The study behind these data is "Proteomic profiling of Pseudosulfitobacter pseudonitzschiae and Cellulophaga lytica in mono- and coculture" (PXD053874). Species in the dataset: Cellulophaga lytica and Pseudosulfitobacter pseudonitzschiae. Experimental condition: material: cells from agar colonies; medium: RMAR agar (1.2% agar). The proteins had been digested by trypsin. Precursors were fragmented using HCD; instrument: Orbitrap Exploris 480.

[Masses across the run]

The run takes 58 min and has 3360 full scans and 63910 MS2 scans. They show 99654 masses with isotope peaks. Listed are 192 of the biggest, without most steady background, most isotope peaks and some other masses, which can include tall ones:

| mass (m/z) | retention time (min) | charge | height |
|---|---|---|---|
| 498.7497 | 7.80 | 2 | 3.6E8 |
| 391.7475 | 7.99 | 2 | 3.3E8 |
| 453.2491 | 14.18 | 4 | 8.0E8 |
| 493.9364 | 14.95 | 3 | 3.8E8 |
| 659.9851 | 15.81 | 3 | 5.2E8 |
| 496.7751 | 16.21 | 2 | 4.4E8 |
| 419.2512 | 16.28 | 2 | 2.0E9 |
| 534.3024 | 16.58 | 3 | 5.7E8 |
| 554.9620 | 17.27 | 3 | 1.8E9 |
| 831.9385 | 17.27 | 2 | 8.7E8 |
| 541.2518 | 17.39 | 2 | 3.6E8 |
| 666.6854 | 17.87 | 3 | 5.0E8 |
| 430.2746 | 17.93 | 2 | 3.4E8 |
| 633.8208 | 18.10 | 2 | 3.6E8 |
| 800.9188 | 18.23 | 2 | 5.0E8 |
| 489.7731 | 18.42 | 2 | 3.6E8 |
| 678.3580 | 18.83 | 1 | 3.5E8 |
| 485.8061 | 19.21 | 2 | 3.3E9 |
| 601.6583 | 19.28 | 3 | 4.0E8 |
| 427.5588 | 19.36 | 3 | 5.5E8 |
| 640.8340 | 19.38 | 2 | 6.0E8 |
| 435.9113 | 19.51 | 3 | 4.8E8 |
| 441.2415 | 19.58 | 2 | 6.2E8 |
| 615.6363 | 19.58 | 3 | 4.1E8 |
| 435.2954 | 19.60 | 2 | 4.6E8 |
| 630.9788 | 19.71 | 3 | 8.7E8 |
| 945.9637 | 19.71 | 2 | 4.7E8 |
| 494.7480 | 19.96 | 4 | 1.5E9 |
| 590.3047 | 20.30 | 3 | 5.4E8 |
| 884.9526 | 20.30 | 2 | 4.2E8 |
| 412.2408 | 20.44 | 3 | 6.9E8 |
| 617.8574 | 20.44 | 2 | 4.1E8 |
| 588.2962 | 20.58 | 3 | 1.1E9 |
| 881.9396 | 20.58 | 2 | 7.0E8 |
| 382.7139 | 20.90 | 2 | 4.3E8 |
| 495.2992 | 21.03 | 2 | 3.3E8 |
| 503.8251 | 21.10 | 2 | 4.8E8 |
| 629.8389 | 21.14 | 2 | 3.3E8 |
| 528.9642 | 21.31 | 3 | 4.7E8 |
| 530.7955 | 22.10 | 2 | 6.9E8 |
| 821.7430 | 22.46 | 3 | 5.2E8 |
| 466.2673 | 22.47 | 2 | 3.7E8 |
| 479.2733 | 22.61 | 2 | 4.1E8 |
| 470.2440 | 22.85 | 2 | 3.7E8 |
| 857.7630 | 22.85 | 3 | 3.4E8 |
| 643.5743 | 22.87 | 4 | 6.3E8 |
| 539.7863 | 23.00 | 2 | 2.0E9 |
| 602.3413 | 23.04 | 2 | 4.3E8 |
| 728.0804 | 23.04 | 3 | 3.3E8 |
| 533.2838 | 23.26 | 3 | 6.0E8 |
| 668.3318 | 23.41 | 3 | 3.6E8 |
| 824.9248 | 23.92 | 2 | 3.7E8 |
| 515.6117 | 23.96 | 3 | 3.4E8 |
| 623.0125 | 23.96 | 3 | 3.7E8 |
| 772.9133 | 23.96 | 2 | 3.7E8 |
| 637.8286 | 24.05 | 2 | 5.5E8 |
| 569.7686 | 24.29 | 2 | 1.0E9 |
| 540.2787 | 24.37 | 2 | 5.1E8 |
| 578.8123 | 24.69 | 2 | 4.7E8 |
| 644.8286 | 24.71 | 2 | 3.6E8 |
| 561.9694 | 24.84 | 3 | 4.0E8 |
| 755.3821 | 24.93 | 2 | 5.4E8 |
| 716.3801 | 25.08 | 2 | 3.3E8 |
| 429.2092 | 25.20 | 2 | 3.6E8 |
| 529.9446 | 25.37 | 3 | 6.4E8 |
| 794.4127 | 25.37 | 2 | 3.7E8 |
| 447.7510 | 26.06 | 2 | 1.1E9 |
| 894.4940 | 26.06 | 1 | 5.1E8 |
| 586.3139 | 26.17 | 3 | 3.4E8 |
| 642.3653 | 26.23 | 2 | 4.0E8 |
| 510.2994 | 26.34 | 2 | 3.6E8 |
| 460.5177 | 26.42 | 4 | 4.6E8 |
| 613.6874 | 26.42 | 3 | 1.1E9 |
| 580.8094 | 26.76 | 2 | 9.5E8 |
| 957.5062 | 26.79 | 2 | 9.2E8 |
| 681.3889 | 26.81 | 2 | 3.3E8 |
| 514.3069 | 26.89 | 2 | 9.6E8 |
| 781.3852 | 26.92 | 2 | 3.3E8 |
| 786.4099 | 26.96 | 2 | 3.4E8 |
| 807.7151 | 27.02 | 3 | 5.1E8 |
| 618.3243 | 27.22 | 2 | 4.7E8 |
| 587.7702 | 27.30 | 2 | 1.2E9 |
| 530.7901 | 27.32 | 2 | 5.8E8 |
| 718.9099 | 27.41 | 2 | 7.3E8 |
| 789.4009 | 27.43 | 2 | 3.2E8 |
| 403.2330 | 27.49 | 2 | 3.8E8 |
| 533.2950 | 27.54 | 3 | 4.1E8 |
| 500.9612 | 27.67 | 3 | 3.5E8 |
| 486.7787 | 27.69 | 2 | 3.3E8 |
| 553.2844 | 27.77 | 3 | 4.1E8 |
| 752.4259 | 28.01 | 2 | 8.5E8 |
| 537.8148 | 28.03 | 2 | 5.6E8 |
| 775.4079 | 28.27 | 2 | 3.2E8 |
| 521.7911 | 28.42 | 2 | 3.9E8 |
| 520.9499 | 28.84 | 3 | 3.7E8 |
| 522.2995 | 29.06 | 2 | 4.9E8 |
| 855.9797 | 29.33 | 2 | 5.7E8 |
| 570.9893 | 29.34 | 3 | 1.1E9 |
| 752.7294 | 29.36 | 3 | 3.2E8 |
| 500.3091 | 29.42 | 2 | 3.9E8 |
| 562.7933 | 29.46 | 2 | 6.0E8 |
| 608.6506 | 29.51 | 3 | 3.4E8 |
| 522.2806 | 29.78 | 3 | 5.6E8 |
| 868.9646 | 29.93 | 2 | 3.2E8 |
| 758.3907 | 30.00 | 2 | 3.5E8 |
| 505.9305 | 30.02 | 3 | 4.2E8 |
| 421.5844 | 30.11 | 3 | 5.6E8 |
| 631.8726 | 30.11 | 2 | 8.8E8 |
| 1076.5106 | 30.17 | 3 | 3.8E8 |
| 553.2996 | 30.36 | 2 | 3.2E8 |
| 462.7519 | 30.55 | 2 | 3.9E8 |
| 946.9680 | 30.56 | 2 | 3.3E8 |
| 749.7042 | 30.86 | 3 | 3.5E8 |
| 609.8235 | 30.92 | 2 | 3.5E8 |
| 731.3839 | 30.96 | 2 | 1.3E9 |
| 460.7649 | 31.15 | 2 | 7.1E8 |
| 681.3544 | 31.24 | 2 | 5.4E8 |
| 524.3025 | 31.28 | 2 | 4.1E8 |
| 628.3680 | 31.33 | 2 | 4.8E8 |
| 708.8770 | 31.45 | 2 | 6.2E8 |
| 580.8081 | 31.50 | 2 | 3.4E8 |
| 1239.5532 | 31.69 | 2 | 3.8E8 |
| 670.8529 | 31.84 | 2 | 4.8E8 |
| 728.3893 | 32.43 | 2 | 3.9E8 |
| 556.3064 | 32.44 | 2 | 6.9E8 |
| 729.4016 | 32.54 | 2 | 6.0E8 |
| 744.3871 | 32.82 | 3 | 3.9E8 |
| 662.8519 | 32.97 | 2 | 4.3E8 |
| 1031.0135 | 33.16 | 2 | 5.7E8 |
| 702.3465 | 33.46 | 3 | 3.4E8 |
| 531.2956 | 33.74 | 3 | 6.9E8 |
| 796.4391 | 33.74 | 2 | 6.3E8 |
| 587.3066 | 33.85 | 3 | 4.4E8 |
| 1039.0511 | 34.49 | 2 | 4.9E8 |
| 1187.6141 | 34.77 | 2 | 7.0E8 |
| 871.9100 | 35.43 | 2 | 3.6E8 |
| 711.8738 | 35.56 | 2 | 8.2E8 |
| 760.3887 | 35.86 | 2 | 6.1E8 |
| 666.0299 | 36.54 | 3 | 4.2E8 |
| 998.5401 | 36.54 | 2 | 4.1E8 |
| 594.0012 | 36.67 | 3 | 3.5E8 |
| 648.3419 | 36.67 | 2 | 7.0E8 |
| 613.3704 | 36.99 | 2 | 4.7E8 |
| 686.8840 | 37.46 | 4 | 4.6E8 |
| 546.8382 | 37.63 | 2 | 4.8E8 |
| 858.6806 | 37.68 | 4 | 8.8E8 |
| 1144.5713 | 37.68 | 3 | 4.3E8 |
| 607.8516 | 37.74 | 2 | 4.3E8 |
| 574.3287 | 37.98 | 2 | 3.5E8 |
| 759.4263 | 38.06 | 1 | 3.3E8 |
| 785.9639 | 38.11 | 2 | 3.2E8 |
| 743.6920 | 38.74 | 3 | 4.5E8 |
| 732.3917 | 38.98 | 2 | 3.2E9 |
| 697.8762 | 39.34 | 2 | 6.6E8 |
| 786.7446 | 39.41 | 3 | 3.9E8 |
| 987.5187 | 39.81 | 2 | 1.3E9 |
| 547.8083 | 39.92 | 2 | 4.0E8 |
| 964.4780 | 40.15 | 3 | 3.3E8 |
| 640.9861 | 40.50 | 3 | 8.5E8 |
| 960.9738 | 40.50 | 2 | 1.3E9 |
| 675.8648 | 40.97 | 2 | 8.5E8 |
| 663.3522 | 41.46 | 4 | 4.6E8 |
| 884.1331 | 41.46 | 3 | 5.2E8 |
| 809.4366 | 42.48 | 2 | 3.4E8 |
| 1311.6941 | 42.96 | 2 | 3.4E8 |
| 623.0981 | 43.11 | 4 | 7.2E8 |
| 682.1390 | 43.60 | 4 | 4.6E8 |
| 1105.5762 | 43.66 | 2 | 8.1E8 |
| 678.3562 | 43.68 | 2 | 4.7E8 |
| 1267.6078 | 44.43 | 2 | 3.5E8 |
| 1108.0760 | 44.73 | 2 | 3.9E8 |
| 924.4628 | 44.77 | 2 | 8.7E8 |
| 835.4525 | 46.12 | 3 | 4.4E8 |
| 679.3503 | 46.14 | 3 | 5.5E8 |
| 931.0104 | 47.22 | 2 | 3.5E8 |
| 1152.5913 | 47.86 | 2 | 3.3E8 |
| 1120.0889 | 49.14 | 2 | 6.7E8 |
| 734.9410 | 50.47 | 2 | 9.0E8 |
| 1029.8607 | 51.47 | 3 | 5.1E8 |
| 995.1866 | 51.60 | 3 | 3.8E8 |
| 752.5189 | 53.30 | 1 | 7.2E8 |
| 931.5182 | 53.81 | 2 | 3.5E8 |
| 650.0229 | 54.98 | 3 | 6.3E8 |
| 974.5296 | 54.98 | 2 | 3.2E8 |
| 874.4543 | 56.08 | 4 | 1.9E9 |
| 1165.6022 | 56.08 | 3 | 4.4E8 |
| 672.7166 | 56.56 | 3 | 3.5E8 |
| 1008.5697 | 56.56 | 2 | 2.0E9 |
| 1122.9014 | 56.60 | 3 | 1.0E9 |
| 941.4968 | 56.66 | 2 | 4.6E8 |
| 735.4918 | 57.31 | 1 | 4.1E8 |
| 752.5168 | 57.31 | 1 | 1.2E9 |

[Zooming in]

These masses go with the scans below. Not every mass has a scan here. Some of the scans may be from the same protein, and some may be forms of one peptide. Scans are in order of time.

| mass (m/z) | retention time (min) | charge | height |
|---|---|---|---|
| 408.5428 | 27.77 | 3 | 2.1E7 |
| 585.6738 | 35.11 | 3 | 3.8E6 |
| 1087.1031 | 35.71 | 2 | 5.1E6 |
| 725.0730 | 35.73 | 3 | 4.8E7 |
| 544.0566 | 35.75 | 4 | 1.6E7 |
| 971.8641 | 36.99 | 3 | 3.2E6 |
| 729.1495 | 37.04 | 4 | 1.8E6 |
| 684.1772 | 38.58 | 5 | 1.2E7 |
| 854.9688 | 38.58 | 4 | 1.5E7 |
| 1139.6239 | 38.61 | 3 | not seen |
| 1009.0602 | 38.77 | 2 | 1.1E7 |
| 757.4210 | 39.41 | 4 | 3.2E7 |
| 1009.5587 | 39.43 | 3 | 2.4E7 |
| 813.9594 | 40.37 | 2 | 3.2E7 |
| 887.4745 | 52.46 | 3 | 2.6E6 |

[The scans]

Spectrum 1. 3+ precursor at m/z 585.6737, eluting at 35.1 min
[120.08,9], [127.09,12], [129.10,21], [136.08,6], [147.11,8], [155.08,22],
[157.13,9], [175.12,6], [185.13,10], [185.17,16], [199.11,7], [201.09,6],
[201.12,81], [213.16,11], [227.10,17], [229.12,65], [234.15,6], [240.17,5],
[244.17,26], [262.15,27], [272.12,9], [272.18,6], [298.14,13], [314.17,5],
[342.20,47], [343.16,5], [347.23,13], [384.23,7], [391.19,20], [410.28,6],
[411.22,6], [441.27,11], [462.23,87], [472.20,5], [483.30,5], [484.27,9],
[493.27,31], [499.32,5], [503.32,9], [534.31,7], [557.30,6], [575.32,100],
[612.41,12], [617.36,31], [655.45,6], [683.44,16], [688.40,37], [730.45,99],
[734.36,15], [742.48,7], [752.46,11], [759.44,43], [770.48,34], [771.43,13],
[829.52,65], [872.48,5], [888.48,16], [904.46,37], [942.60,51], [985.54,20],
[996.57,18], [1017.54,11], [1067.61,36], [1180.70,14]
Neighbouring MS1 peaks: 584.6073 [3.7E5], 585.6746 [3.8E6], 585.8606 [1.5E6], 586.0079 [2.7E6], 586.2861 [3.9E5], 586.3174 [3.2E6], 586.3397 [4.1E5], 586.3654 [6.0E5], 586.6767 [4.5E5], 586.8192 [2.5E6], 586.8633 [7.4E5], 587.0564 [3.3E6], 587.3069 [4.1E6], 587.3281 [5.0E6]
Annotation: {"internal LA-CO": 157.13, "y1": 175.12, "internal LA": 185.13, "internal PE-CO": 199.11, "internal EA": 201.09, "internal IS": 201.12, "internal PE": 227.10, "y2": 262.15, "internal PEA": 298.14, "internal EAI": 314.17, "y3": 391.19, "internal PEAI": 411.22, "y4": 462.23, "y9-H2O 2+": 484.27, "y9 2+": 493.27, "b5": 499.32, "b11 2+": 534.31, "y5-H2O": 557.30, "y5": 575.32, "b6": 612.41, "a7": 655.45, "b7": 683.44, "y6": 688.40, "a8": 742.48, "b8-H2O": 752.46, "y7": 759.44, "b8": 770.48, "y8": 888.48, "y9": 985.54, "b10": 996.57, "b11": 1067.61, "b12": 1180.70}
Sequence: KISIGLASPEAILAESR (prob. 99%)
From: DNA-directed RNA polymerase subunit beta' (rpoC, F0RA29)

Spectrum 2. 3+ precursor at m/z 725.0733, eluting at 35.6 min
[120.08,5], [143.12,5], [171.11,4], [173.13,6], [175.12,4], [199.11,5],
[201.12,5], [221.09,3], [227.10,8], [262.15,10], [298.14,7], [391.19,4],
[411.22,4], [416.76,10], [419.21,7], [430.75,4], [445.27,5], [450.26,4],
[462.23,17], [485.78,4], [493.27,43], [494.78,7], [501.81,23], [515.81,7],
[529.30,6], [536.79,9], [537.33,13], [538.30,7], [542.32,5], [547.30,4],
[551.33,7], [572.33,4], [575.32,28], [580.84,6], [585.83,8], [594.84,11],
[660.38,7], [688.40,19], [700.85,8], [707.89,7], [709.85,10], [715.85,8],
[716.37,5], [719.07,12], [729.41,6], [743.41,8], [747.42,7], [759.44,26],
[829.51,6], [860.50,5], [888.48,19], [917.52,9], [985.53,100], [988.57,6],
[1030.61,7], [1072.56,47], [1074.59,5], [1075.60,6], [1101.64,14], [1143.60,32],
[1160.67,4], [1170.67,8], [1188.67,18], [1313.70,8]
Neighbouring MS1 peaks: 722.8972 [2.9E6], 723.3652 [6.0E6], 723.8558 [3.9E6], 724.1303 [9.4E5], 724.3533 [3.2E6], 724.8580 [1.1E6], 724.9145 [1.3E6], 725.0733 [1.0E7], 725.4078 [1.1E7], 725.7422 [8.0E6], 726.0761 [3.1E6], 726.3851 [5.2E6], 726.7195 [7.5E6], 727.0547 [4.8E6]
Against scan 1, the neutral mass is about 418.20 Da heavier. Recurring here: that scan's y3, y4, y5, y6, y7, y8, y9 and y9 2+. Moved by the same mass, divided by the ion's charge: that scan's b5 to 917.52 (b8 here), b6 to 1030.61 (b9 here), b7 to 1101.64 (b10 here), b8 to 1188.67 (b11 here), b11 2+ to 743.41 (b14 2+ here).
Annotation: {"imm. F": 120.08, "internal IG-CO": 143.12, "internal IG": 171.11, "internal IS-CO": 173.13, "y1": 175.12, "internal PE-CO": 199.11, "internal IS": 201.12, "internal PE": 227.10, "y2": 262.15, "internal PEA": 298.14, "y3": 391.19, "internal PEAI": 411.22, "b3": 419.21, "b7 2+": 430.75, "b8-H2O 2+": 450.26, "y4": 462.23, "y9 2+": 493.27, "b9 2+": 515.81, "y10 2+": 536.79, "b10-H2O 2+": 542.32, "b4": 547.30, "b10 2+": 551.33, "y5": 575.32, "b11-H2O 2+": 585.83, "b11 2+": 594.84, "b5": 660.38, "y6": 688.40, "b13 2+": 707.89, "prec-H2O 3+": 719.07, "b6-H2O": 729.41, "b14 2+": 743.41, "b6": 747.42, "y7": 759.44, "b7": 860.50, "y8": 888.48, "b8": 917.52, "y9": 985.53, "b9": 1030.61, "y10": 1072.56, "b10": 1101.64, "y11": 1143.60, "a11": 1160.67, "b11-H2O": 1170.67, "b11": 1188.67, "y13": 1313.70}
Sequence: RFDKISIGLASPEAILAESR (prob. 99%)
From: DNA-directed RNA polymerase subunit beta' (rpoC, F0RA29)

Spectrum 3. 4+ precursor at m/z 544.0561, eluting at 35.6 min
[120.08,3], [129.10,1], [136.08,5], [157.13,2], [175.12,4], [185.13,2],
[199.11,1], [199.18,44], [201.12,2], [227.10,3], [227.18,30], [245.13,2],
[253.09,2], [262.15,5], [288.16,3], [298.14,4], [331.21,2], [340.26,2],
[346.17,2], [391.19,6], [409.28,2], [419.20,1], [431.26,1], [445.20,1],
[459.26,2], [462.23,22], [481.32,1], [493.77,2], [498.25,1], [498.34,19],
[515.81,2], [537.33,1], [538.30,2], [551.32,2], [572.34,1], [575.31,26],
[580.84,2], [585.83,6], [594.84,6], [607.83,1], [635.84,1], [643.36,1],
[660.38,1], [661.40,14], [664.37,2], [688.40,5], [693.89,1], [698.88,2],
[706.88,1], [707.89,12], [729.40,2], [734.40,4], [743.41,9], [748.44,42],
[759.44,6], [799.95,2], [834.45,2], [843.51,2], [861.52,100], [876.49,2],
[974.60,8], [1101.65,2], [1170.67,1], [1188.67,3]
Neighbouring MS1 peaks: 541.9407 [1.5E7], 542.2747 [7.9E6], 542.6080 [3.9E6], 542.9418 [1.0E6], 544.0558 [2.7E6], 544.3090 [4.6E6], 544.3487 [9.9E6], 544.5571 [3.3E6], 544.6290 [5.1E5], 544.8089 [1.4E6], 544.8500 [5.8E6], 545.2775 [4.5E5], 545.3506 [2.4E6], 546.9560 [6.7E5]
The same neutral mass as scan 2, at another charge and at about the same time. The peaks in common include that scan's b14 2+, y1, y2, y3, y4, y5, y6 and y7.
Annotation: {"imm. F": 120.08, "y1": 175.12, "y2-NH3": 245.13, "y2": 262.15, "y5 2+": 288.16, "internal PEA": 298.14, "y3": 391.19, "b3": 419.20, "y4-NH3": 445.20, "b8 2+": 459.26, "y4": 462.23, "b9 2+": 515.81, "b10 2+": 551.32, "y5": 575.31, "b11-H2O 2+": 585.83, "b11 2+": 594.84, "b12 2+": 643.36, "b5": 660.38, "y6": 688.40, "b13-H2O 2+": 698.88, "b13 2+": 707.89, "b6-H2O": 729.40, "b14-H2O 2+": 734.40, "b14 2+": 743.41, "y7": 759.44, "b15 2+": 799.95, "b10": 1101.65, "b11-H2O": 1170.67, "b11": 1188.67}
Sequence: RFDKISIGLASPEAILAESR (prob. 99%)
From: DNA-directed RNA polymerase subunit beta' (rpoC, F0RA29)
Likely co-fragmented peptide: IILSYPIIR, charge 2, m/z 544.35; its peaks: b2 227.18, b3 340.26, y4 498.34, y5 661.40, y6 748.44, y7 861.52, y8 974.60

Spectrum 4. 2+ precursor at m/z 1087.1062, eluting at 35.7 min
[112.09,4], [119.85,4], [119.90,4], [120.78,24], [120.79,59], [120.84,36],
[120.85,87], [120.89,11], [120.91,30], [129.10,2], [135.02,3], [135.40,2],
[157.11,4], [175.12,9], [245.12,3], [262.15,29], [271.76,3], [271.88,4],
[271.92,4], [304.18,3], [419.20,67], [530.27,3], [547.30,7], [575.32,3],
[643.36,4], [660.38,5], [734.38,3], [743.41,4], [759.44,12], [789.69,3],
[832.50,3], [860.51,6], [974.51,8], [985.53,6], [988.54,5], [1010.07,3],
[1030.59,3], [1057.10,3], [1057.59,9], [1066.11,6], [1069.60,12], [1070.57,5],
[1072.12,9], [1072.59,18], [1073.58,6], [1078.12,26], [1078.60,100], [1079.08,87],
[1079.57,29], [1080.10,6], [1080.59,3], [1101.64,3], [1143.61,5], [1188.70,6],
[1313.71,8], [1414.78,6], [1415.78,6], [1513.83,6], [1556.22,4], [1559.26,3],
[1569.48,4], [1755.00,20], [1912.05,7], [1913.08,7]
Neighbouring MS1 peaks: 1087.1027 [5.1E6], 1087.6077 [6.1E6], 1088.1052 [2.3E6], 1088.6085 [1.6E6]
Same neutral mass as scan 2, at another charge and at about the same time. Shared peaks include that scan's b14 2+, y1, y2, y5, y7, y9, y11 and y13.
Annotation: {"imm. R-NH3": 112.09, "y1-H2O": 157.11, "y1": 175.12, "y2-NH3": 245.12, "y2": 262.15, "b2": 304.18, "b3": 419.20, "b4-NH3": 530.27, "b4": 547.30, "y5": 575.32, "b12 2+": 643.36, "b5": 660.38, "b14 2+": 743.41, "y7": 759.44, "b7": 860.51, "y9": 985.53, "b9": 1030.59, "prec-H2O 2+": 1078.12, "prec-NH3 2+": 1078.60, "b10": 1101.64, "y11": 1143.61, "b11": 1188.70, "y13": 1313.71, "b13": 1414.78, "b13 isotope": 1415.78, "y15": 1513.83, "y17": 1755.00, "b18": 1912.05}
Sequence: RFDKISIGLASPEAILAESR (prob. 99%)
From: DNA-directed RNA polymerase subunit beta' (rpoC, F0RA29)

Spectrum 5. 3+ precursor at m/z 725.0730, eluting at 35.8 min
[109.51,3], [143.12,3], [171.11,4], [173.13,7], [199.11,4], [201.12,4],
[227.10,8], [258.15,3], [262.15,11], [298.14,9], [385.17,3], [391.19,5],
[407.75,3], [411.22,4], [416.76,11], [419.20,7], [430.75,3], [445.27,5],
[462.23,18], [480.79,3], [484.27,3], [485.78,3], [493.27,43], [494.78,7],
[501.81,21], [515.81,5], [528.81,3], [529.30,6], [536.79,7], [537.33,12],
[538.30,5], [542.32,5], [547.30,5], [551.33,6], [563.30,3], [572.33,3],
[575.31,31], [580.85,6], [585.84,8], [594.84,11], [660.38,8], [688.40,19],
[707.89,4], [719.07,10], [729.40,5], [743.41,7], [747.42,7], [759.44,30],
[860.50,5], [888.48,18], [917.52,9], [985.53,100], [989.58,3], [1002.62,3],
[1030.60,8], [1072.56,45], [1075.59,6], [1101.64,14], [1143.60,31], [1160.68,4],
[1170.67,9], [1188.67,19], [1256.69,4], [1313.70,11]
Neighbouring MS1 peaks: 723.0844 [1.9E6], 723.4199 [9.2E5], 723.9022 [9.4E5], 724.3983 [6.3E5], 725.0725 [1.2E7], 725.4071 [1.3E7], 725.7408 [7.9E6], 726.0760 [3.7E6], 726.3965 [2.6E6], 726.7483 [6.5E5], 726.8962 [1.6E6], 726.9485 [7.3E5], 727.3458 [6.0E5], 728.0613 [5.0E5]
Same neutral mass as scan 4, in a different charge state and at about the same time. Recurring here: scan 4's b11, b14 2+, y2, y5, y7, y9, y11 and y13.
Annotation: {"internal IG-CO": 143.12, "internal IG": 171.11, "internal IS-CO": 173.13, "internal PE-CO": 199.11, "internal IS": 201.12, "internal PE": 227.10, "internal SIG": 258.15, "y2": 262.15, "internal PEA": 298.14, "y3": 391.19, "internal PEAI": 411.22, "b3": 419.20, "b7 2+": 430.75, "y4": 462.23, "y9-H2O 2+": 484.27, "y9 2+": 493.27, "b9 2+": 515.81, "y10 2+": 536.79, "b10-H2O 2+": 542.32, "b4": 547.30, "b10 2+": 551.33, "y11-H2O 2+": 563.30, "y5": 575.31, "b11-H2O 2+": 585.84, "b11 2+": 594.84, "b5": 660.38, "y6": 688.40, "b13 2+": 707.89, "prec-H2O 3+": 719.07, "b6-H2O": 729.40, "b14 2+": 743.41, "b6": 747.42, "y7": 759.44, "b7": 860.50, "y8": 888.48, "b8": 917.52, "y9": 985.53, "b9": 1030.60, "y10": 1072.56, "b10": 1101.64, "y11": 1143.60, "a11": 1160.68, "b11-H2O": 1170.67, "b11": 1188.67, "y12": 1256.69, "y13": 1313.70}
Sequence: RFDKISIGLASPEAILAESR (prob. 99%)
From: DNA-directed RNA polymerase subunit beta' (rpoC, F0RA29)

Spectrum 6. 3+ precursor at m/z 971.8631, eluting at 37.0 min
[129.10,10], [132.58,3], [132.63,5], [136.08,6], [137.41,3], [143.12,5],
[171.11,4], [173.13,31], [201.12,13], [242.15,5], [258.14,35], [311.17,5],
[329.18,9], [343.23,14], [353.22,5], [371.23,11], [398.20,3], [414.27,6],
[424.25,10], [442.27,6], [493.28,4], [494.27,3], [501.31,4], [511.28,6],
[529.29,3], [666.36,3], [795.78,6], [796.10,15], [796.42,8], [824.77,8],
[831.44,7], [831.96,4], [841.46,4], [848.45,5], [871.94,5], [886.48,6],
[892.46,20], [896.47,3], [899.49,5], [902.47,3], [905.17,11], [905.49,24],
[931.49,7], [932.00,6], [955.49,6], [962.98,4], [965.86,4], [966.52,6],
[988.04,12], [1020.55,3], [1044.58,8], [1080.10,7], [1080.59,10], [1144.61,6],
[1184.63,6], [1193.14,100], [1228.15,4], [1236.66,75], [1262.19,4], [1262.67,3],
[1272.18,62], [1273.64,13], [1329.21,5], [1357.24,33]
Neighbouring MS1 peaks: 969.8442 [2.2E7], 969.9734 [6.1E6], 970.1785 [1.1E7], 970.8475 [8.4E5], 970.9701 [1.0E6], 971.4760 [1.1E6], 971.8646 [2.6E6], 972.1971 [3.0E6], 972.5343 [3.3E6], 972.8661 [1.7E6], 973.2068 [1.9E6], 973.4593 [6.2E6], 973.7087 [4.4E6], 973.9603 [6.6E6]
Annotation: {"imm. Y": 136.08, "internal IG-CO": 143.12, "internal IG": 171.11, "a2": 173.13, "b2": 201.12, "internal GLA": 242.15, "b3": 258.14, "internal TIN-H2O": 311.17, "internal TIN": 329.18, "a4": 343.23, "b4-H2O": 353.22, "b4": 371.23, "y6 2+": 398.20, "a5": 414.27, "b5-H2O": 424.25, "b5": 442.27, "a6": 501.31, "b6-H2O": 511.28, "b6": 529.29, "y5": 666.36, "y14 2+": 831.44, "b17 2+": 841.46, "y7": 892.46, "y16 2+": 931.49, "prec-H2O 3+": 965.86, "y17 2+": 988.04, "y8": 1020.55, "y18 2+": 1044.58, "y19 2+": 1080.10, "y20 2+": 1144.61, "y21-NH3 2+": 1184.63, "y21 2+": 1193.14, "y22-NH3 2+": 1228.15, "y22 2+": 1236.66, "y23 2+": 1272.18, "y25 2+": 1357.24}
Sequence: SIGLASPEAILAESRGEVLKPETINYR (prob. 99%)
From: DNA-directed RNA polymerase subunit beta' (rpoC, F0RA29)

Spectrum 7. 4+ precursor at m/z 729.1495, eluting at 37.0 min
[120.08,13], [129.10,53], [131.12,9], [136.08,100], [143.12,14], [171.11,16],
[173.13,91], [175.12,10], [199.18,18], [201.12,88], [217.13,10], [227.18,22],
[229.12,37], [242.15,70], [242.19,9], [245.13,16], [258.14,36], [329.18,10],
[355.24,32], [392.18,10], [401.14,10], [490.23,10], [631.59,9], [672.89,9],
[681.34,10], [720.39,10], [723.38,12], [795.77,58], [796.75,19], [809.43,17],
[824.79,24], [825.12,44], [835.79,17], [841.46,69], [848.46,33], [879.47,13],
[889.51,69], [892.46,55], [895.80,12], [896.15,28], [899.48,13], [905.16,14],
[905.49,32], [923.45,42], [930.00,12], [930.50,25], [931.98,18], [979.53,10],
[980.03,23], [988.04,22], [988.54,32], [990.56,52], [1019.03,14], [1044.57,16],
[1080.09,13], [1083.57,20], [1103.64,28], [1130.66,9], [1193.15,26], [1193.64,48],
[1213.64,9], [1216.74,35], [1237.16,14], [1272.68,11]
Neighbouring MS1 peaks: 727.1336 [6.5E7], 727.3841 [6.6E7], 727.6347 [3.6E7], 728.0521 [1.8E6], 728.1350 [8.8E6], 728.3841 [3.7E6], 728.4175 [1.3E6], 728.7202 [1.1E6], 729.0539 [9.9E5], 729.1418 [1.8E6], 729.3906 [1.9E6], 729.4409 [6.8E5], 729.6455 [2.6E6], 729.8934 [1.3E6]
Same neutral mass as scan 6, at another charge and at about the same time. Recurring here: that scan's b2, b3, y7, y17 2+, y18 2+, y19 2+ and y21 2+.
Annotation: {"imm. Y": 136.08, "a2": 173.13, "y1": 175.12, "b2": 201.12, "internal GLA": 242.15, "b3": 258.14, "internal TIN": 329.18, "internal IGLA": 355.24, "y19 3+": 720.39, "y21 3+": 795.77, "y22 3+": 824.79, "y22 3+ isotope": 825.12, "y23 3+": 848.46, "y7": 892.46, "y25 3+": 905.16, "y25 3+ isotope": 905.49, "y17-NH3 2+": 979.53, "y17 2+": 988.04, "y17 2+ isotope": 988.54, "y18 2+": 1044.57, "y19 2+": 1080.09, "y21 2+": 1193.15, "y21 2+ isotope": 1193.64}
Sequence: SIGLASPEAILAESRGEVLKPETINYR (prob. 90%)
From: DNA-directed RNA polymerase subunit beta' (rpoC, F0RA29)

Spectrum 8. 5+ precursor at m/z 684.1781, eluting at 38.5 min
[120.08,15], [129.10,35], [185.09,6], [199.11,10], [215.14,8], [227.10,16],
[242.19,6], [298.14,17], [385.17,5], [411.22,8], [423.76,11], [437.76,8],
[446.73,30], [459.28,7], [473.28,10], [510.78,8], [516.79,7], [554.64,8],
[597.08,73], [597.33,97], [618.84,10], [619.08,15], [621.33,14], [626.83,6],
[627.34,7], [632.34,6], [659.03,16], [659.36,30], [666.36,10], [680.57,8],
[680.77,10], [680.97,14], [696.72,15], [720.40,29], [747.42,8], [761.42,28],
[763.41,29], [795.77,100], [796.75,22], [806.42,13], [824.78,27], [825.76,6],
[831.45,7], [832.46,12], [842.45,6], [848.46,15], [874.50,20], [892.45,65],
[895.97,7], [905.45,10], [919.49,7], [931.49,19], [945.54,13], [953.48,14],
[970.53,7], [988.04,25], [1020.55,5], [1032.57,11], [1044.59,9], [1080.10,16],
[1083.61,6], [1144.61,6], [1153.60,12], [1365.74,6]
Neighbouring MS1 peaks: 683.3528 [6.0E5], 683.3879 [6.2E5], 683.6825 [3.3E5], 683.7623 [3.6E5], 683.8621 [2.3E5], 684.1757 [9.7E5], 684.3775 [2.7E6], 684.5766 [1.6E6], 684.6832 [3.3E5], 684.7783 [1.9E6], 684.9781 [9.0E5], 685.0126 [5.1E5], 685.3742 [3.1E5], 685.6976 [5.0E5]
Compared with scan 7, this peptide measures about 503.29 Da heavier. Shared peaks include scan 7's y7, y17 2+, y18 2+, y19 2+, y19 3+, y21 3+, y22 3+ and y23 3+. Shifted by that mass: scan 7's b3 to 761.42 (b7 here).
Annotation: {"imm. F": 120.08, "internal SP": 185.09, "internal PE-CO": 199.11, "internal TI": 215.14, "internal PE": 227.10, "internal KI": 242.19, "internal PEA": 298.14, "internal ASPE": 385.17, "internal PEAI": 411.22, "b8 2+": 437.76, "y7 2+": 446.73, "b9 2+": 473.28, "y8 2+": 510.78, "b10 2+": 516.79, "y14 3+": 554.64, "y16 3+": 621.33, "y17 3+": 659.03, "y17 3+ isotope": 659.36, "y5": 666.36, "prec-H2O 5+": 680.57, "prec-NH3 5+": 680.77, "prec-NH3 5+ isotope": 680.97, "y18 3+": 696.72, "y19 3+": 720.40, "b7": 761.42, "y20 3+": 763.41, "y21 3+": 795.77, "y22 3+": 824.78, "y14 2+": 831.45, "y23 3+": 848.46, "b8": 874.50, "y7": 892.45, "y15 2+": 895.97, "y16 2+": 931.49, "b9": 945.54, "y17 2+": 988.04, "y8": 1020.55, "b10": 1032.57, "y18 2+": 1044.59, "y19 2+": 1080.10, "y20 2+": 1144.61}
Sequence: FDKISIGLASPEAILAESRGEVLKPETINYR (prob. 90%)
From: DNA-directed RNA polymerase subunit beta' (rpoC, F0RA29)

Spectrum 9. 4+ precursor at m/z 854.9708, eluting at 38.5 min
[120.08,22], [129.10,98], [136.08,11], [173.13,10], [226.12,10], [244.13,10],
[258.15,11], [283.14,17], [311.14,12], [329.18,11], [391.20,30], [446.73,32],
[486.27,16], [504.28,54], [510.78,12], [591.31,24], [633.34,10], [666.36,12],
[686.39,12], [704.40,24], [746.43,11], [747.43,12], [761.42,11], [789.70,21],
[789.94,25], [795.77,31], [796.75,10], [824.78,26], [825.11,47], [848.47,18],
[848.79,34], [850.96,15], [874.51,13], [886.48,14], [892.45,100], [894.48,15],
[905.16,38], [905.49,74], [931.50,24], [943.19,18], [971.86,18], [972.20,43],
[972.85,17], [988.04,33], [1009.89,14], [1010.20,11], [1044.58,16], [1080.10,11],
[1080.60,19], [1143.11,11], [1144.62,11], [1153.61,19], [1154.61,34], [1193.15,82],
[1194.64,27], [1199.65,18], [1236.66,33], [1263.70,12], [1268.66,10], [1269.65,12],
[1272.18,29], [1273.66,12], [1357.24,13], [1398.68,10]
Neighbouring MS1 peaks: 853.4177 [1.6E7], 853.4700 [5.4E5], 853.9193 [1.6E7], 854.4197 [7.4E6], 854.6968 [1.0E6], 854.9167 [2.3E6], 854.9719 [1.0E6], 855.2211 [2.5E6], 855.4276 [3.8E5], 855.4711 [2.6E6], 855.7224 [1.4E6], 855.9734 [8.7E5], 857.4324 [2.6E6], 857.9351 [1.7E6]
Same neutral mass as scan 8, at another charge and at about the same time. The peaks in common include that scan's y16 2+, y17 2+, y18 2+, y19 2+, y20 2+, y21 3+, y22 3+ and y23 3+.
Annotation: {"imm. F": 120.08, "imm. Y": 136.08, "b4-NH3 2+": 244.13, "internal SIG": 258.15, "internal TIN": 329.18, "b3": 391.20, "y7 2+": 446.73, "b4-H2O": 486.27, "b4": 504.28, "y8 2+": 510.78, "b5": 591.31, "y5": 666.36, "b6-H2O": 686.39, "b6": 704.40, "b7": 761.42, "y21 3+": 795.77, "y22 3+": 824.78, "y23 3+": 848.47, "b8": 874.51, "y7": 892.45, "y25 3+": 905.16, "y25 3+ isotope": 905.49, "y16 2+": 931.50, "y27 3+": 971.86, "y27 3+ isotope": 972.20, "y17 2+": 988.04, "y18 2+": 1044.58, "y19 2+": 1080.10, "y19 2+ isotope": 1080.60, "y20 2+": 1144.62, "y21 2+": 1193.15, "y22 2+": 1236.66, "y23 2+": 1272.18, "y25 2+": 1357.24}
Sequence: FDKISIGLASPEAILAESRGEVLKPETINYR (prob. 99%)
From: DNA-directed RNA polymerase subunit beta' (rpoC, F0RA29)

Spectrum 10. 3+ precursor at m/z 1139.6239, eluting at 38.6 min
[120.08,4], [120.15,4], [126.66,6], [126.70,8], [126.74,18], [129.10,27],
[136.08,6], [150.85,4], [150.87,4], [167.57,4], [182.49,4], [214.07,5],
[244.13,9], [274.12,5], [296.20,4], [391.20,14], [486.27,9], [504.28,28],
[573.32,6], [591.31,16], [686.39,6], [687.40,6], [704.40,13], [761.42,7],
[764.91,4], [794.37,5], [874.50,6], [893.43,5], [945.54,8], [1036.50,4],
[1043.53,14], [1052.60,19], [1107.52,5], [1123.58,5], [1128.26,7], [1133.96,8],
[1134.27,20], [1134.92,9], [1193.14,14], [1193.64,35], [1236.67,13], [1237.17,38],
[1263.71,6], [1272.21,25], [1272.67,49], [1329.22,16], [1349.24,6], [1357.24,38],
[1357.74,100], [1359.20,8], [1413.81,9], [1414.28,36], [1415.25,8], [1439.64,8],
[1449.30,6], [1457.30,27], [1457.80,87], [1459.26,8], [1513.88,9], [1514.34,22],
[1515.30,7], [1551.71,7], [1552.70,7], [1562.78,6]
Same neutral mass as scan 9, in a different charge state and at about the same time. The peaks in common include scan 9's b4, b5, b6, b7, b8, y21 2+, y22 2+ and y25 2+.
Annotation: {"imm. F": 120.08, "imm. Y": 136.08, "b4-NH3 2+": 244.13, "b3": 391.20, "b4-H2O": 486.27, "b4": 504.28, "b5": 591.31, "b6-H2O": 686.39, "b6": 704.40, "b7": 761.42, "b8": 874.50, "b9": 945.54, "prec-NH3 3+": 1133.96, "y21 2+": 1193.14, "y21 2+ isotope": 1193.64, "y22 2+": 1236.67, "y25 2+": 1357.24, "y25 2+ isotope": 1357.74, "y27 2+": 1457.30, "y27 2+ isotope": 1457.80}
Sequence: FDKISIGLASPEAILAESRGEVLKPETINYR (prob. 90%)
From: DNA-directed RNA polymerase subunit beta' (rpoC, F0RA29)

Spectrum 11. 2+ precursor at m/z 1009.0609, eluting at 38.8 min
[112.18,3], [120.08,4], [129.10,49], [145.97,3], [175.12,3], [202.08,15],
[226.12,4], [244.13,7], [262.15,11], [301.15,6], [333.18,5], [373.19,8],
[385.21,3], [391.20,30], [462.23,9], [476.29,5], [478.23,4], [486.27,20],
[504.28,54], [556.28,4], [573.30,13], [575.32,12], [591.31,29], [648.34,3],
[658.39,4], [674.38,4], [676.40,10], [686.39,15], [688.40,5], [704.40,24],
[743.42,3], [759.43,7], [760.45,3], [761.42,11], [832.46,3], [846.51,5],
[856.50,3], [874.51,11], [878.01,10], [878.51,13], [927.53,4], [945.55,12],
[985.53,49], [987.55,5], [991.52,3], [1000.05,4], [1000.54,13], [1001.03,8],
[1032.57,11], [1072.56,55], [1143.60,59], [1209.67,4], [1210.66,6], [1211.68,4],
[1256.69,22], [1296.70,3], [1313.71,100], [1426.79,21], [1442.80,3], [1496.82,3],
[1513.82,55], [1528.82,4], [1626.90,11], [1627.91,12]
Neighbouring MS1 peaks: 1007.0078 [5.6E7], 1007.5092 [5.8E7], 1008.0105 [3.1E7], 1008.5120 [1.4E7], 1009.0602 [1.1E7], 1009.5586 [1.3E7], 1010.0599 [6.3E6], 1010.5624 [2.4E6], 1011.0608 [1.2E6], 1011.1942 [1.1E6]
Relative to scan 3, this peptide measures about 156.09 Da lighter. The peaks in common include that scan's y1, y2, y4, y5, y6 and y7. Shifted by that mass: scan 3's b10 to 945.55 (b9 here), b11 to 1032.57 (b10 here).
Annotation: {"imm. F": 120.08, "y1": 175.12, "internal DK": 244.13, "y2": 262.15, "b3-H2O": 373.19, "b3": 391.20, "y4": 462.23, "a4": 476.29, "b4-H2O": 486.27, "b4": 504.28, "b5-H2O": 573.30, "y5": 575.32, "b5": 591.31, "b6-H2O": 686.39, "y6": 688.40, "b6": 704.40, "y7": 759.43, "b7": 761.42, "a8": 846.51, "b8-H2O": 856.50, "b8": 874.51, "y17 2+": 878.01, "y17 2+ isotope": 878.51, "b9-H2O": 927.53, "b9": 945.55, "y9": 985.53, "prec-H2O 2+": 1000.05, "prec-NH3 2+": 1000.54, "b10": 1032.57, "y10": 1072.56, "y11": 1143.60, "y12": 1256.69, "y13": 1313.71, "y14": 1426.79, "b14": 1442.80, "y15": 1513.82, "b16": 1626.90, "b16 isotope": 1627.91}
Sequence: FDKISIGLASPEAILAESR (prob. 90%)
From: DNA-directed RNA polymerase subunit beta' (rpoC, F0RA29)

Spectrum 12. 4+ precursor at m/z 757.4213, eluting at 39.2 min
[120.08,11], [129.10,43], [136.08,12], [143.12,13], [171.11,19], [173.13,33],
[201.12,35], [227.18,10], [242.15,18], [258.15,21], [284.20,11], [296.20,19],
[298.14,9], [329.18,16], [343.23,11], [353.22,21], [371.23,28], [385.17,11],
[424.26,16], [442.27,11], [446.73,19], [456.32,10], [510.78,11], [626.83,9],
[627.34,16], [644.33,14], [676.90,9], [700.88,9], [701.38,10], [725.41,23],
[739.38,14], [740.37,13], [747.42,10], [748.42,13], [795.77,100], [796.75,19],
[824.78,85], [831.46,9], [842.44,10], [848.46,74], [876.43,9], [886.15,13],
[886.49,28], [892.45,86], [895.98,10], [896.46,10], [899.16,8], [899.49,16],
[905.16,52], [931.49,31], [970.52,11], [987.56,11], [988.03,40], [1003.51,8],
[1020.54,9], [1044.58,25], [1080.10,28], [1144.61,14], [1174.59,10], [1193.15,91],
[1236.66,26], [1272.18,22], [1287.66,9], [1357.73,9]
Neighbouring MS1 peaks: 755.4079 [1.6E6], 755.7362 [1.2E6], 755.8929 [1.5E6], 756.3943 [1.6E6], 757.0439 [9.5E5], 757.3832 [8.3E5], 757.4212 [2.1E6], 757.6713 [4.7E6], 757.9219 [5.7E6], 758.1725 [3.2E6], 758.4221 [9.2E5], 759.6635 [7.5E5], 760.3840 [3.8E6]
Compared with scan 7, the neutral mass is about 113.09 Da heavier. Recurring here: that scan's y17 2+, y18 2+, y19 2+, y21 2+, y21 3+, y22 3+, y23 3+ and y25 3+. Moved by the same mass: scan 7's b3 to 371.23 (b4 here).
Annotation: {"imm. Y": 136.08, "internal IG-CO": 143.12, "internal IG": 171.11, "a2": 173.13, "b2": 201.12, "internal IL": 227.18, "internal GLA": 242.15, "internal SIG": 258.15, "internal IGL": 284.20, "b3-H2O": 296.20, "internal PEA": 298.14, "internal TIN": 329.18, "a4": 343.23, "b4-H2O": 353.22, "b4": 371.23, "internal ASPE": 385.17, "y7 2+": 446.73, "y8 2+": 510.78, "y12-H2O 2+": 700.88, "y12-NH3 2+": 701.38, "y21 3+": 795.77, "y22 3+": 824.78, "y14 2+": 831.46, "y23 3+": 848.46, "y24 3+": 886.15, "y24 3+ isotope": 886.49, "y7": 892.45, "y15 2+": 895.98, "y25 3+": 905.16, "y16 2+": 931.49, "y17 2+": 988.03, "y8-NH3": 1003.51, "y8": 1020.54, "y18 2+": 1044.58, "y19 2+": 1080.10, "y20 2+": 1144.61, "y21 2+": 1193.15, "y22 2+": 1236.66, "y23 2+": 1272.18}
Sequence: ISIGLASPEAILAESRGEVLKPETINYR (prob. 99%)
From: DNA-directed RNA polymerase subunit beta' (rpoC, F0RA29)

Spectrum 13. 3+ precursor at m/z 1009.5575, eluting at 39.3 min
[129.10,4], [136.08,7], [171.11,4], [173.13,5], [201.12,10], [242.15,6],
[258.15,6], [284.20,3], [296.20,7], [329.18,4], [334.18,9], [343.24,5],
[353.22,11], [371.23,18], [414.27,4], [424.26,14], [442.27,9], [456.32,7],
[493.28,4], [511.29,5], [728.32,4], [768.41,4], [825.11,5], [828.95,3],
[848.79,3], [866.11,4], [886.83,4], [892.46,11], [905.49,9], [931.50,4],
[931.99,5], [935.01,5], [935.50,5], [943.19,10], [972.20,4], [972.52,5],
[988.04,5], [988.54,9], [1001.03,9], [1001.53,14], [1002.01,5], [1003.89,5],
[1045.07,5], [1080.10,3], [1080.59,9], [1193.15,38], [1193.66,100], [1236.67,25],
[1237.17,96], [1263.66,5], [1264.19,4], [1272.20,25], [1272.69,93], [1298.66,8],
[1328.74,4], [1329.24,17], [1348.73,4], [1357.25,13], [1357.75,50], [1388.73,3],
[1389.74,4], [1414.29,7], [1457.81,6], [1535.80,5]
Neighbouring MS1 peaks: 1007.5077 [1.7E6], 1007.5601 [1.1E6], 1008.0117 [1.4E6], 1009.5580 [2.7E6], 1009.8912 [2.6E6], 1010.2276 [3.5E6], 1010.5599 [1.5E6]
Same neutral mass as scan 12, in a different charge state and at about the same time. Shared peaks include that scan's b4, y7, y16 2+, y17 2+, y19 2+, y21 2+, y22 2+ and y23 2+.
Annotation: {"imm. Y": 136.08, "a2": 173.13, "b2": 201.12, "internal GLA": 242.15, "internal SIG": 258.15, "internal IGL": 284.20, "b3-H2O": 296.20, "internal TIN": 329.18, "a4": 343.24, "b4-H2O": 353.22, "b4": 371.23, "y7": 892.46, "y16 2+": 931.50, "y17 2+": 988.04, "y17 2+ isotope": 988.54, "prec-NH3 3+": 1003.89, "y19 2+": 1080.10, "y19 2+ isotope": 1080.59, "y21 2+": 1193.15, "y21 2+ isotope": 1193.66, "y22 2+": 1236.67, "y23-NH3 2+": 1263.66, "y23 2+": 1272.20, "y24 2+": 1328.74, "y25-NH3 2+": 1348.73, "y25 2+": 1357.25}
Sequence: ISIGLASPEAILAESRGEVLKPETINYR (prob. 90%)
From: DNA-directed RNA polymerase subunit beta' (rpoC, F0RA29)

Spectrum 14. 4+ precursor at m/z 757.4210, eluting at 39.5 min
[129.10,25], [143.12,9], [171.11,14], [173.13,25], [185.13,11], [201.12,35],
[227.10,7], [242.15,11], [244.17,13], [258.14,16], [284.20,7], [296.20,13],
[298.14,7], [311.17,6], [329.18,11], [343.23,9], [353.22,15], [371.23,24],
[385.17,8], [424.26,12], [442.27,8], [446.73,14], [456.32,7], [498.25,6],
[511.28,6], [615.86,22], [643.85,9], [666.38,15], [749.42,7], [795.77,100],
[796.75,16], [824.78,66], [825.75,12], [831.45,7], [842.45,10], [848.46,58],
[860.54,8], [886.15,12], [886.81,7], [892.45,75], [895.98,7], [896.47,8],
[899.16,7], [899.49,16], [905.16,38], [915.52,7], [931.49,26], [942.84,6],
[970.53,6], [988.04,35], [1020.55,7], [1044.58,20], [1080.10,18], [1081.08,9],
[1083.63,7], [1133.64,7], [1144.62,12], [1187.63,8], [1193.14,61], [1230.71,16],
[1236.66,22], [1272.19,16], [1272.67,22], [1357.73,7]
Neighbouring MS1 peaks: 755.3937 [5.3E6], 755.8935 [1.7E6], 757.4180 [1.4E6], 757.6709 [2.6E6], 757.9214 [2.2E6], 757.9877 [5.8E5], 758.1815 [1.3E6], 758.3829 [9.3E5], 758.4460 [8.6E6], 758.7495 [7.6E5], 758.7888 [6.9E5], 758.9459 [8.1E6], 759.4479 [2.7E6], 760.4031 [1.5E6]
Same precursor as scan 12 and at about the same time. Shared peaks include scan 12's y21 2+, y21 3+, y22 2+, y22 3+, y23 2+, y23 3+, y24 3+ and y25 3+.
Annotation: {"internal IG-CO": 143.12, "internal IG": 171.11, "a2": 173.13, "internal LA": 185.13, "b2": 201.12, "internal PE": 227.10, "internal GLA": 242.15, "internal SIG": 258.14, "internal IGL": 284.20, "b3-H2O": 296.20, "internal PEA": 298.14, "internal TIN-H2O": 311.17, "internal TIN": 329.18, "a4": 343.23, "b4-H2O": 353.22, "b4": 371.23, "internal ASPE": 385.17, "y7 2+": 446.73, "y21 3+": 795.77, "y22 3+": 824.78, "y14 2+": 831.45, "y23 3+": 848.46, "y24 3+": 886.15, "y7": 892.45, "y15 2+": 895.98, "y25 3+": 905.16, "y16 2+": 931.49, "y26 3+": 942.84, "y17 2+": 988.04, "y8": 1020.55, "y18 2+": 1044.58, "y19 2+": 1080.10, "y9": 1133.64, "y20 2+": 1144.62, "y21 2+": 1193.14, "y22 2+": 1236.66, "y23 2+": 1272.19}
Sequence: ISIGLASPEAILAESRGEVLKPETINYR (prob. 99%)
From: DNA-directed RNA polymerase subunit beta' (rpoC, F0RA29)

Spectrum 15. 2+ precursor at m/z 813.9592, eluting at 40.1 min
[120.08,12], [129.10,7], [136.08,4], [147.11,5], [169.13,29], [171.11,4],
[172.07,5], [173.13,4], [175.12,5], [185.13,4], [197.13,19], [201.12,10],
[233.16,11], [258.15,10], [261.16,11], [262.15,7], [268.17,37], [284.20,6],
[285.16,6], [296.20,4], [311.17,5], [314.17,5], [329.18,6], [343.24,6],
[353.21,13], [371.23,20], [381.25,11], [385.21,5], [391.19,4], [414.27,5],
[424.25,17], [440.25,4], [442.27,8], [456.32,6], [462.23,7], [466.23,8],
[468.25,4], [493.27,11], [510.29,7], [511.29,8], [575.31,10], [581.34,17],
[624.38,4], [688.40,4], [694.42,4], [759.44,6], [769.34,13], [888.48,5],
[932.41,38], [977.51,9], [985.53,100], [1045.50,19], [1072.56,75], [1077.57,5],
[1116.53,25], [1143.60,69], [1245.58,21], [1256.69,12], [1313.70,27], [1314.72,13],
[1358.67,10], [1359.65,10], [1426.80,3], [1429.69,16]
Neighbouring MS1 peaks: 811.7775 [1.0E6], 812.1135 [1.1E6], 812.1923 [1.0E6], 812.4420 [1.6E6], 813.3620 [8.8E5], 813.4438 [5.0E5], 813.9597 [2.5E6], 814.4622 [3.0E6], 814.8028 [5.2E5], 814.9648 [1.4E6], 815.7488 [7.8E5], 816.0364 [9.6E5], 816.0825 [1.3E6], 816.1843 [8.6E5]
Against scan 1, this peptide measures about 128.10 Da lighter. The peaks in common include scan 1's y3, y4, y5, y6, y7, y8, y9 and y9 2+. Moved by the same mass: that scan's b5 to 371.23 (b4 here).
Annotation: {"internal IG": 171.11, "a2": 173.13, "y1": 175.12, "internal LA": 185.13, "b2": 201.12, "internal SIG": 258.15, "y2": 262.15, "internal IGL": 284.20, "b3-H2O": 296.20, "internal EAI": 314.17, "internal GLAS": 329.18, "a4": 343.24, "b4-H2O": 353.21, "b4": 371.23, "y3": 391.19, "y4": 462.23, "y9 2+": 493.27, "y5": 575.31, "b7-H2O": 624.38, "y6": 688.40, "y7": 759.44, "y8": 888.48, "y9": 985.53, "y10": 1072.56, "y11": 1143.60, "y12": 1256.69, "y13": 1313.70, "y14": 1426.80}
Sequence: ISIGLASPEAILAESR (prob. 99%)
From: DNA-directed RNA polymerase subunit beta' (rpoC, F0RA29)

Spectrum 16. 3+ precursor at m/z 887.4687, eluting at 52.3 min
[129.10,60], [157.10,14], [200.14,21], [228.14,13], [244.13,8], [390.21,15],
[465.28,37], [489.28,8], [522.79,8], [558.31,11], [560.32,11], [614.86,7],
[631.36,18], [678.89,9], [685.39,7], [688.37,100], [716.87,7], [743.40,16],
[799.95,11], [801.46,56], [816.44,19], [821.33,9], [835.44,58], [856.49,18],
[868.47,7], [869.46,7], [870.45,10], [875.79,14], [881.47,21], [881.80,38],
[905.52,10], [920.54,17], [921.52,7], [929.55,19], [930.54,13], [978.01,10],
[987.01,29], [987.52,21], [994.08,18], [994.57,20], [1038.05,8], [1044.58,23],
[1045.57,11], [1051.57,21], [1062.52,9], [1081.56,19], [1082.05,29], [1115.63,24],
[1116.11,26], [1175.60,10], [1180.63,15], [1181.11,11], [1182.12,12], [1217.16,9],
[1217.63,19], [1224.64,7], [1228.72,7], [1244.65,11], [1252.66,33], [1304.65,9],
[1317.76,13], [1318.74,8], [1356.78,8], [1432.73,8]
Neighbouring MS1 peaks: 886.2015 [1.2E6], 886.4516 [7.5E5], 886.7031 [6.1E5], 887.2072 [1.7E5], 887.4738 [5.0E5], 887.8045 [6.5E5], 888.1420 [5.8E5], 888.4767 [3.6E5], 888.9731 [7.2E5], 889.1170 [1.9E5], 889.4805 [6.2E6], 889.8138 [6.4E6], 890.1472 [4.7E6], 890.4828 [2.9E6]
Annotation: {"a2": 129.10, "b2": 157.10, "internal AVG": 228.14, "internal DK": 244.13, "y4": 390.21, "y10 2+": 465.28, "y5": 489.28, "y11 2+": 522.79, "y12 2+": 558.31, "y6": 560.32, "y13 2+": 614.86, "y7": 631.36, "y14 2+": 678.89, "y8": 688.37, "y15 2+": 743.40, "y16 2+": 799.95, "y9": 801.46, "b8": 821.33, "y24 3+": 835.44, "y17 2+": 856.49, "prec-H2O 3+": 881.47, "prec-NH3 3+": 881.80, "y18 2+": 920.54, "y10": 929.55, "b18-H2O 2+": 978.01, "b18 2+": 987.01, "y19 2+": 994.08, "y11": 1044.58, "b10": 1062.52, "y12": 1115.63, "y21 2+": 1116.11, "b11": 1175.60, "y22 2+": 1180.63, "y13": 1228.72, "y24 2+": 1252.66, "b12": 1304.65, "y14": 1356.78}
Sequence: GVGSEEDFKLIEQLADKLGAAVGASR (prob. 99%)
From: Electron transfer flavoprotein subunit alpha (JQX14_12130, A0A9Q2NL28, Pseudosulfitobacter pseudonitzschiae)

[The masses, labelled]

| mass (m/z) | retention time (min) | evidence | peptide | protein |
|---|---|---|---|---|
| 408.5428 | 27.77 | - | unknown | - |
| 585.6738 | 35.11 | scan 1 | KISIGLASPEAILAESR | rpoC |
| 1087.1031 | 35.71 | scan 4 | RFDKISIGLASPEAILAESR | rpoC |
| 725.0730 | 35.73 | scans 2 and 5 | RFDKISIGLASPEAILAESR | rpoC |
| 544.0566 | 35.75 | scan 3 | RFDKISIGLASPEAILAESR | rpoC |
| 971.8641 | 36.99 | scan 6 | SIGLASPEAILAESRGEVLKPETINYR | rpoC |
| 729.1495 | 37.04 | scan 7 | SIGLASPEAILAESRGEVLKPETINYR | rpoC |
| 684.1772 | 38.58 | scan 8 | FDKISIGLASPEAILAESRGEVLKPETINYR | rpoC |
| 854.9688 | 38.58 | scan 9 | FDKISIGLASPEAILAESRGEVLKPETINYR | rpoC |
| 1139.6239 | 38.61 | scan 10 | FDKISIGLASPEAILAESRGEVLKPETINYR | rpoC |
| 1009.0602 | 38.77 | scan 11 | FDKISIGLASPEAILAESR | rpoC |
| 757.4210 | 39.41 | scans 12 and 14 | ISIGLASPEAILAESRGEVLKPETINYR | rpoC |
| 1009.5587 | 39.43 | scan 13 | ISIGLASPEAILAESRGEVLKPETINYR | rpoC |
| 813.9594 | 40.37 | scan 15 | ISIGLASPEAILAESR | rpoC |
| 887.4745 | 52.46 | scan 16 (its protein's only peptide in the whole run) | GVGSEEDFKLIEQLADKLGAAVGASR | Electron transfer flavoprotein subunit alpha (A0A9Q2NL28) (rests on one peptide) |

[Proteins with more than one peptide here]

- Scans 1, 2, 3, 4, 5, 6, 7, 8, 9, 10, 11, 12, 13, 14 and 15: 7 peptides of DNA-directed RNA polymerase subunit beta' (rpoC, F0RA29). These scans cover residues 12-43 of its 1432 residues.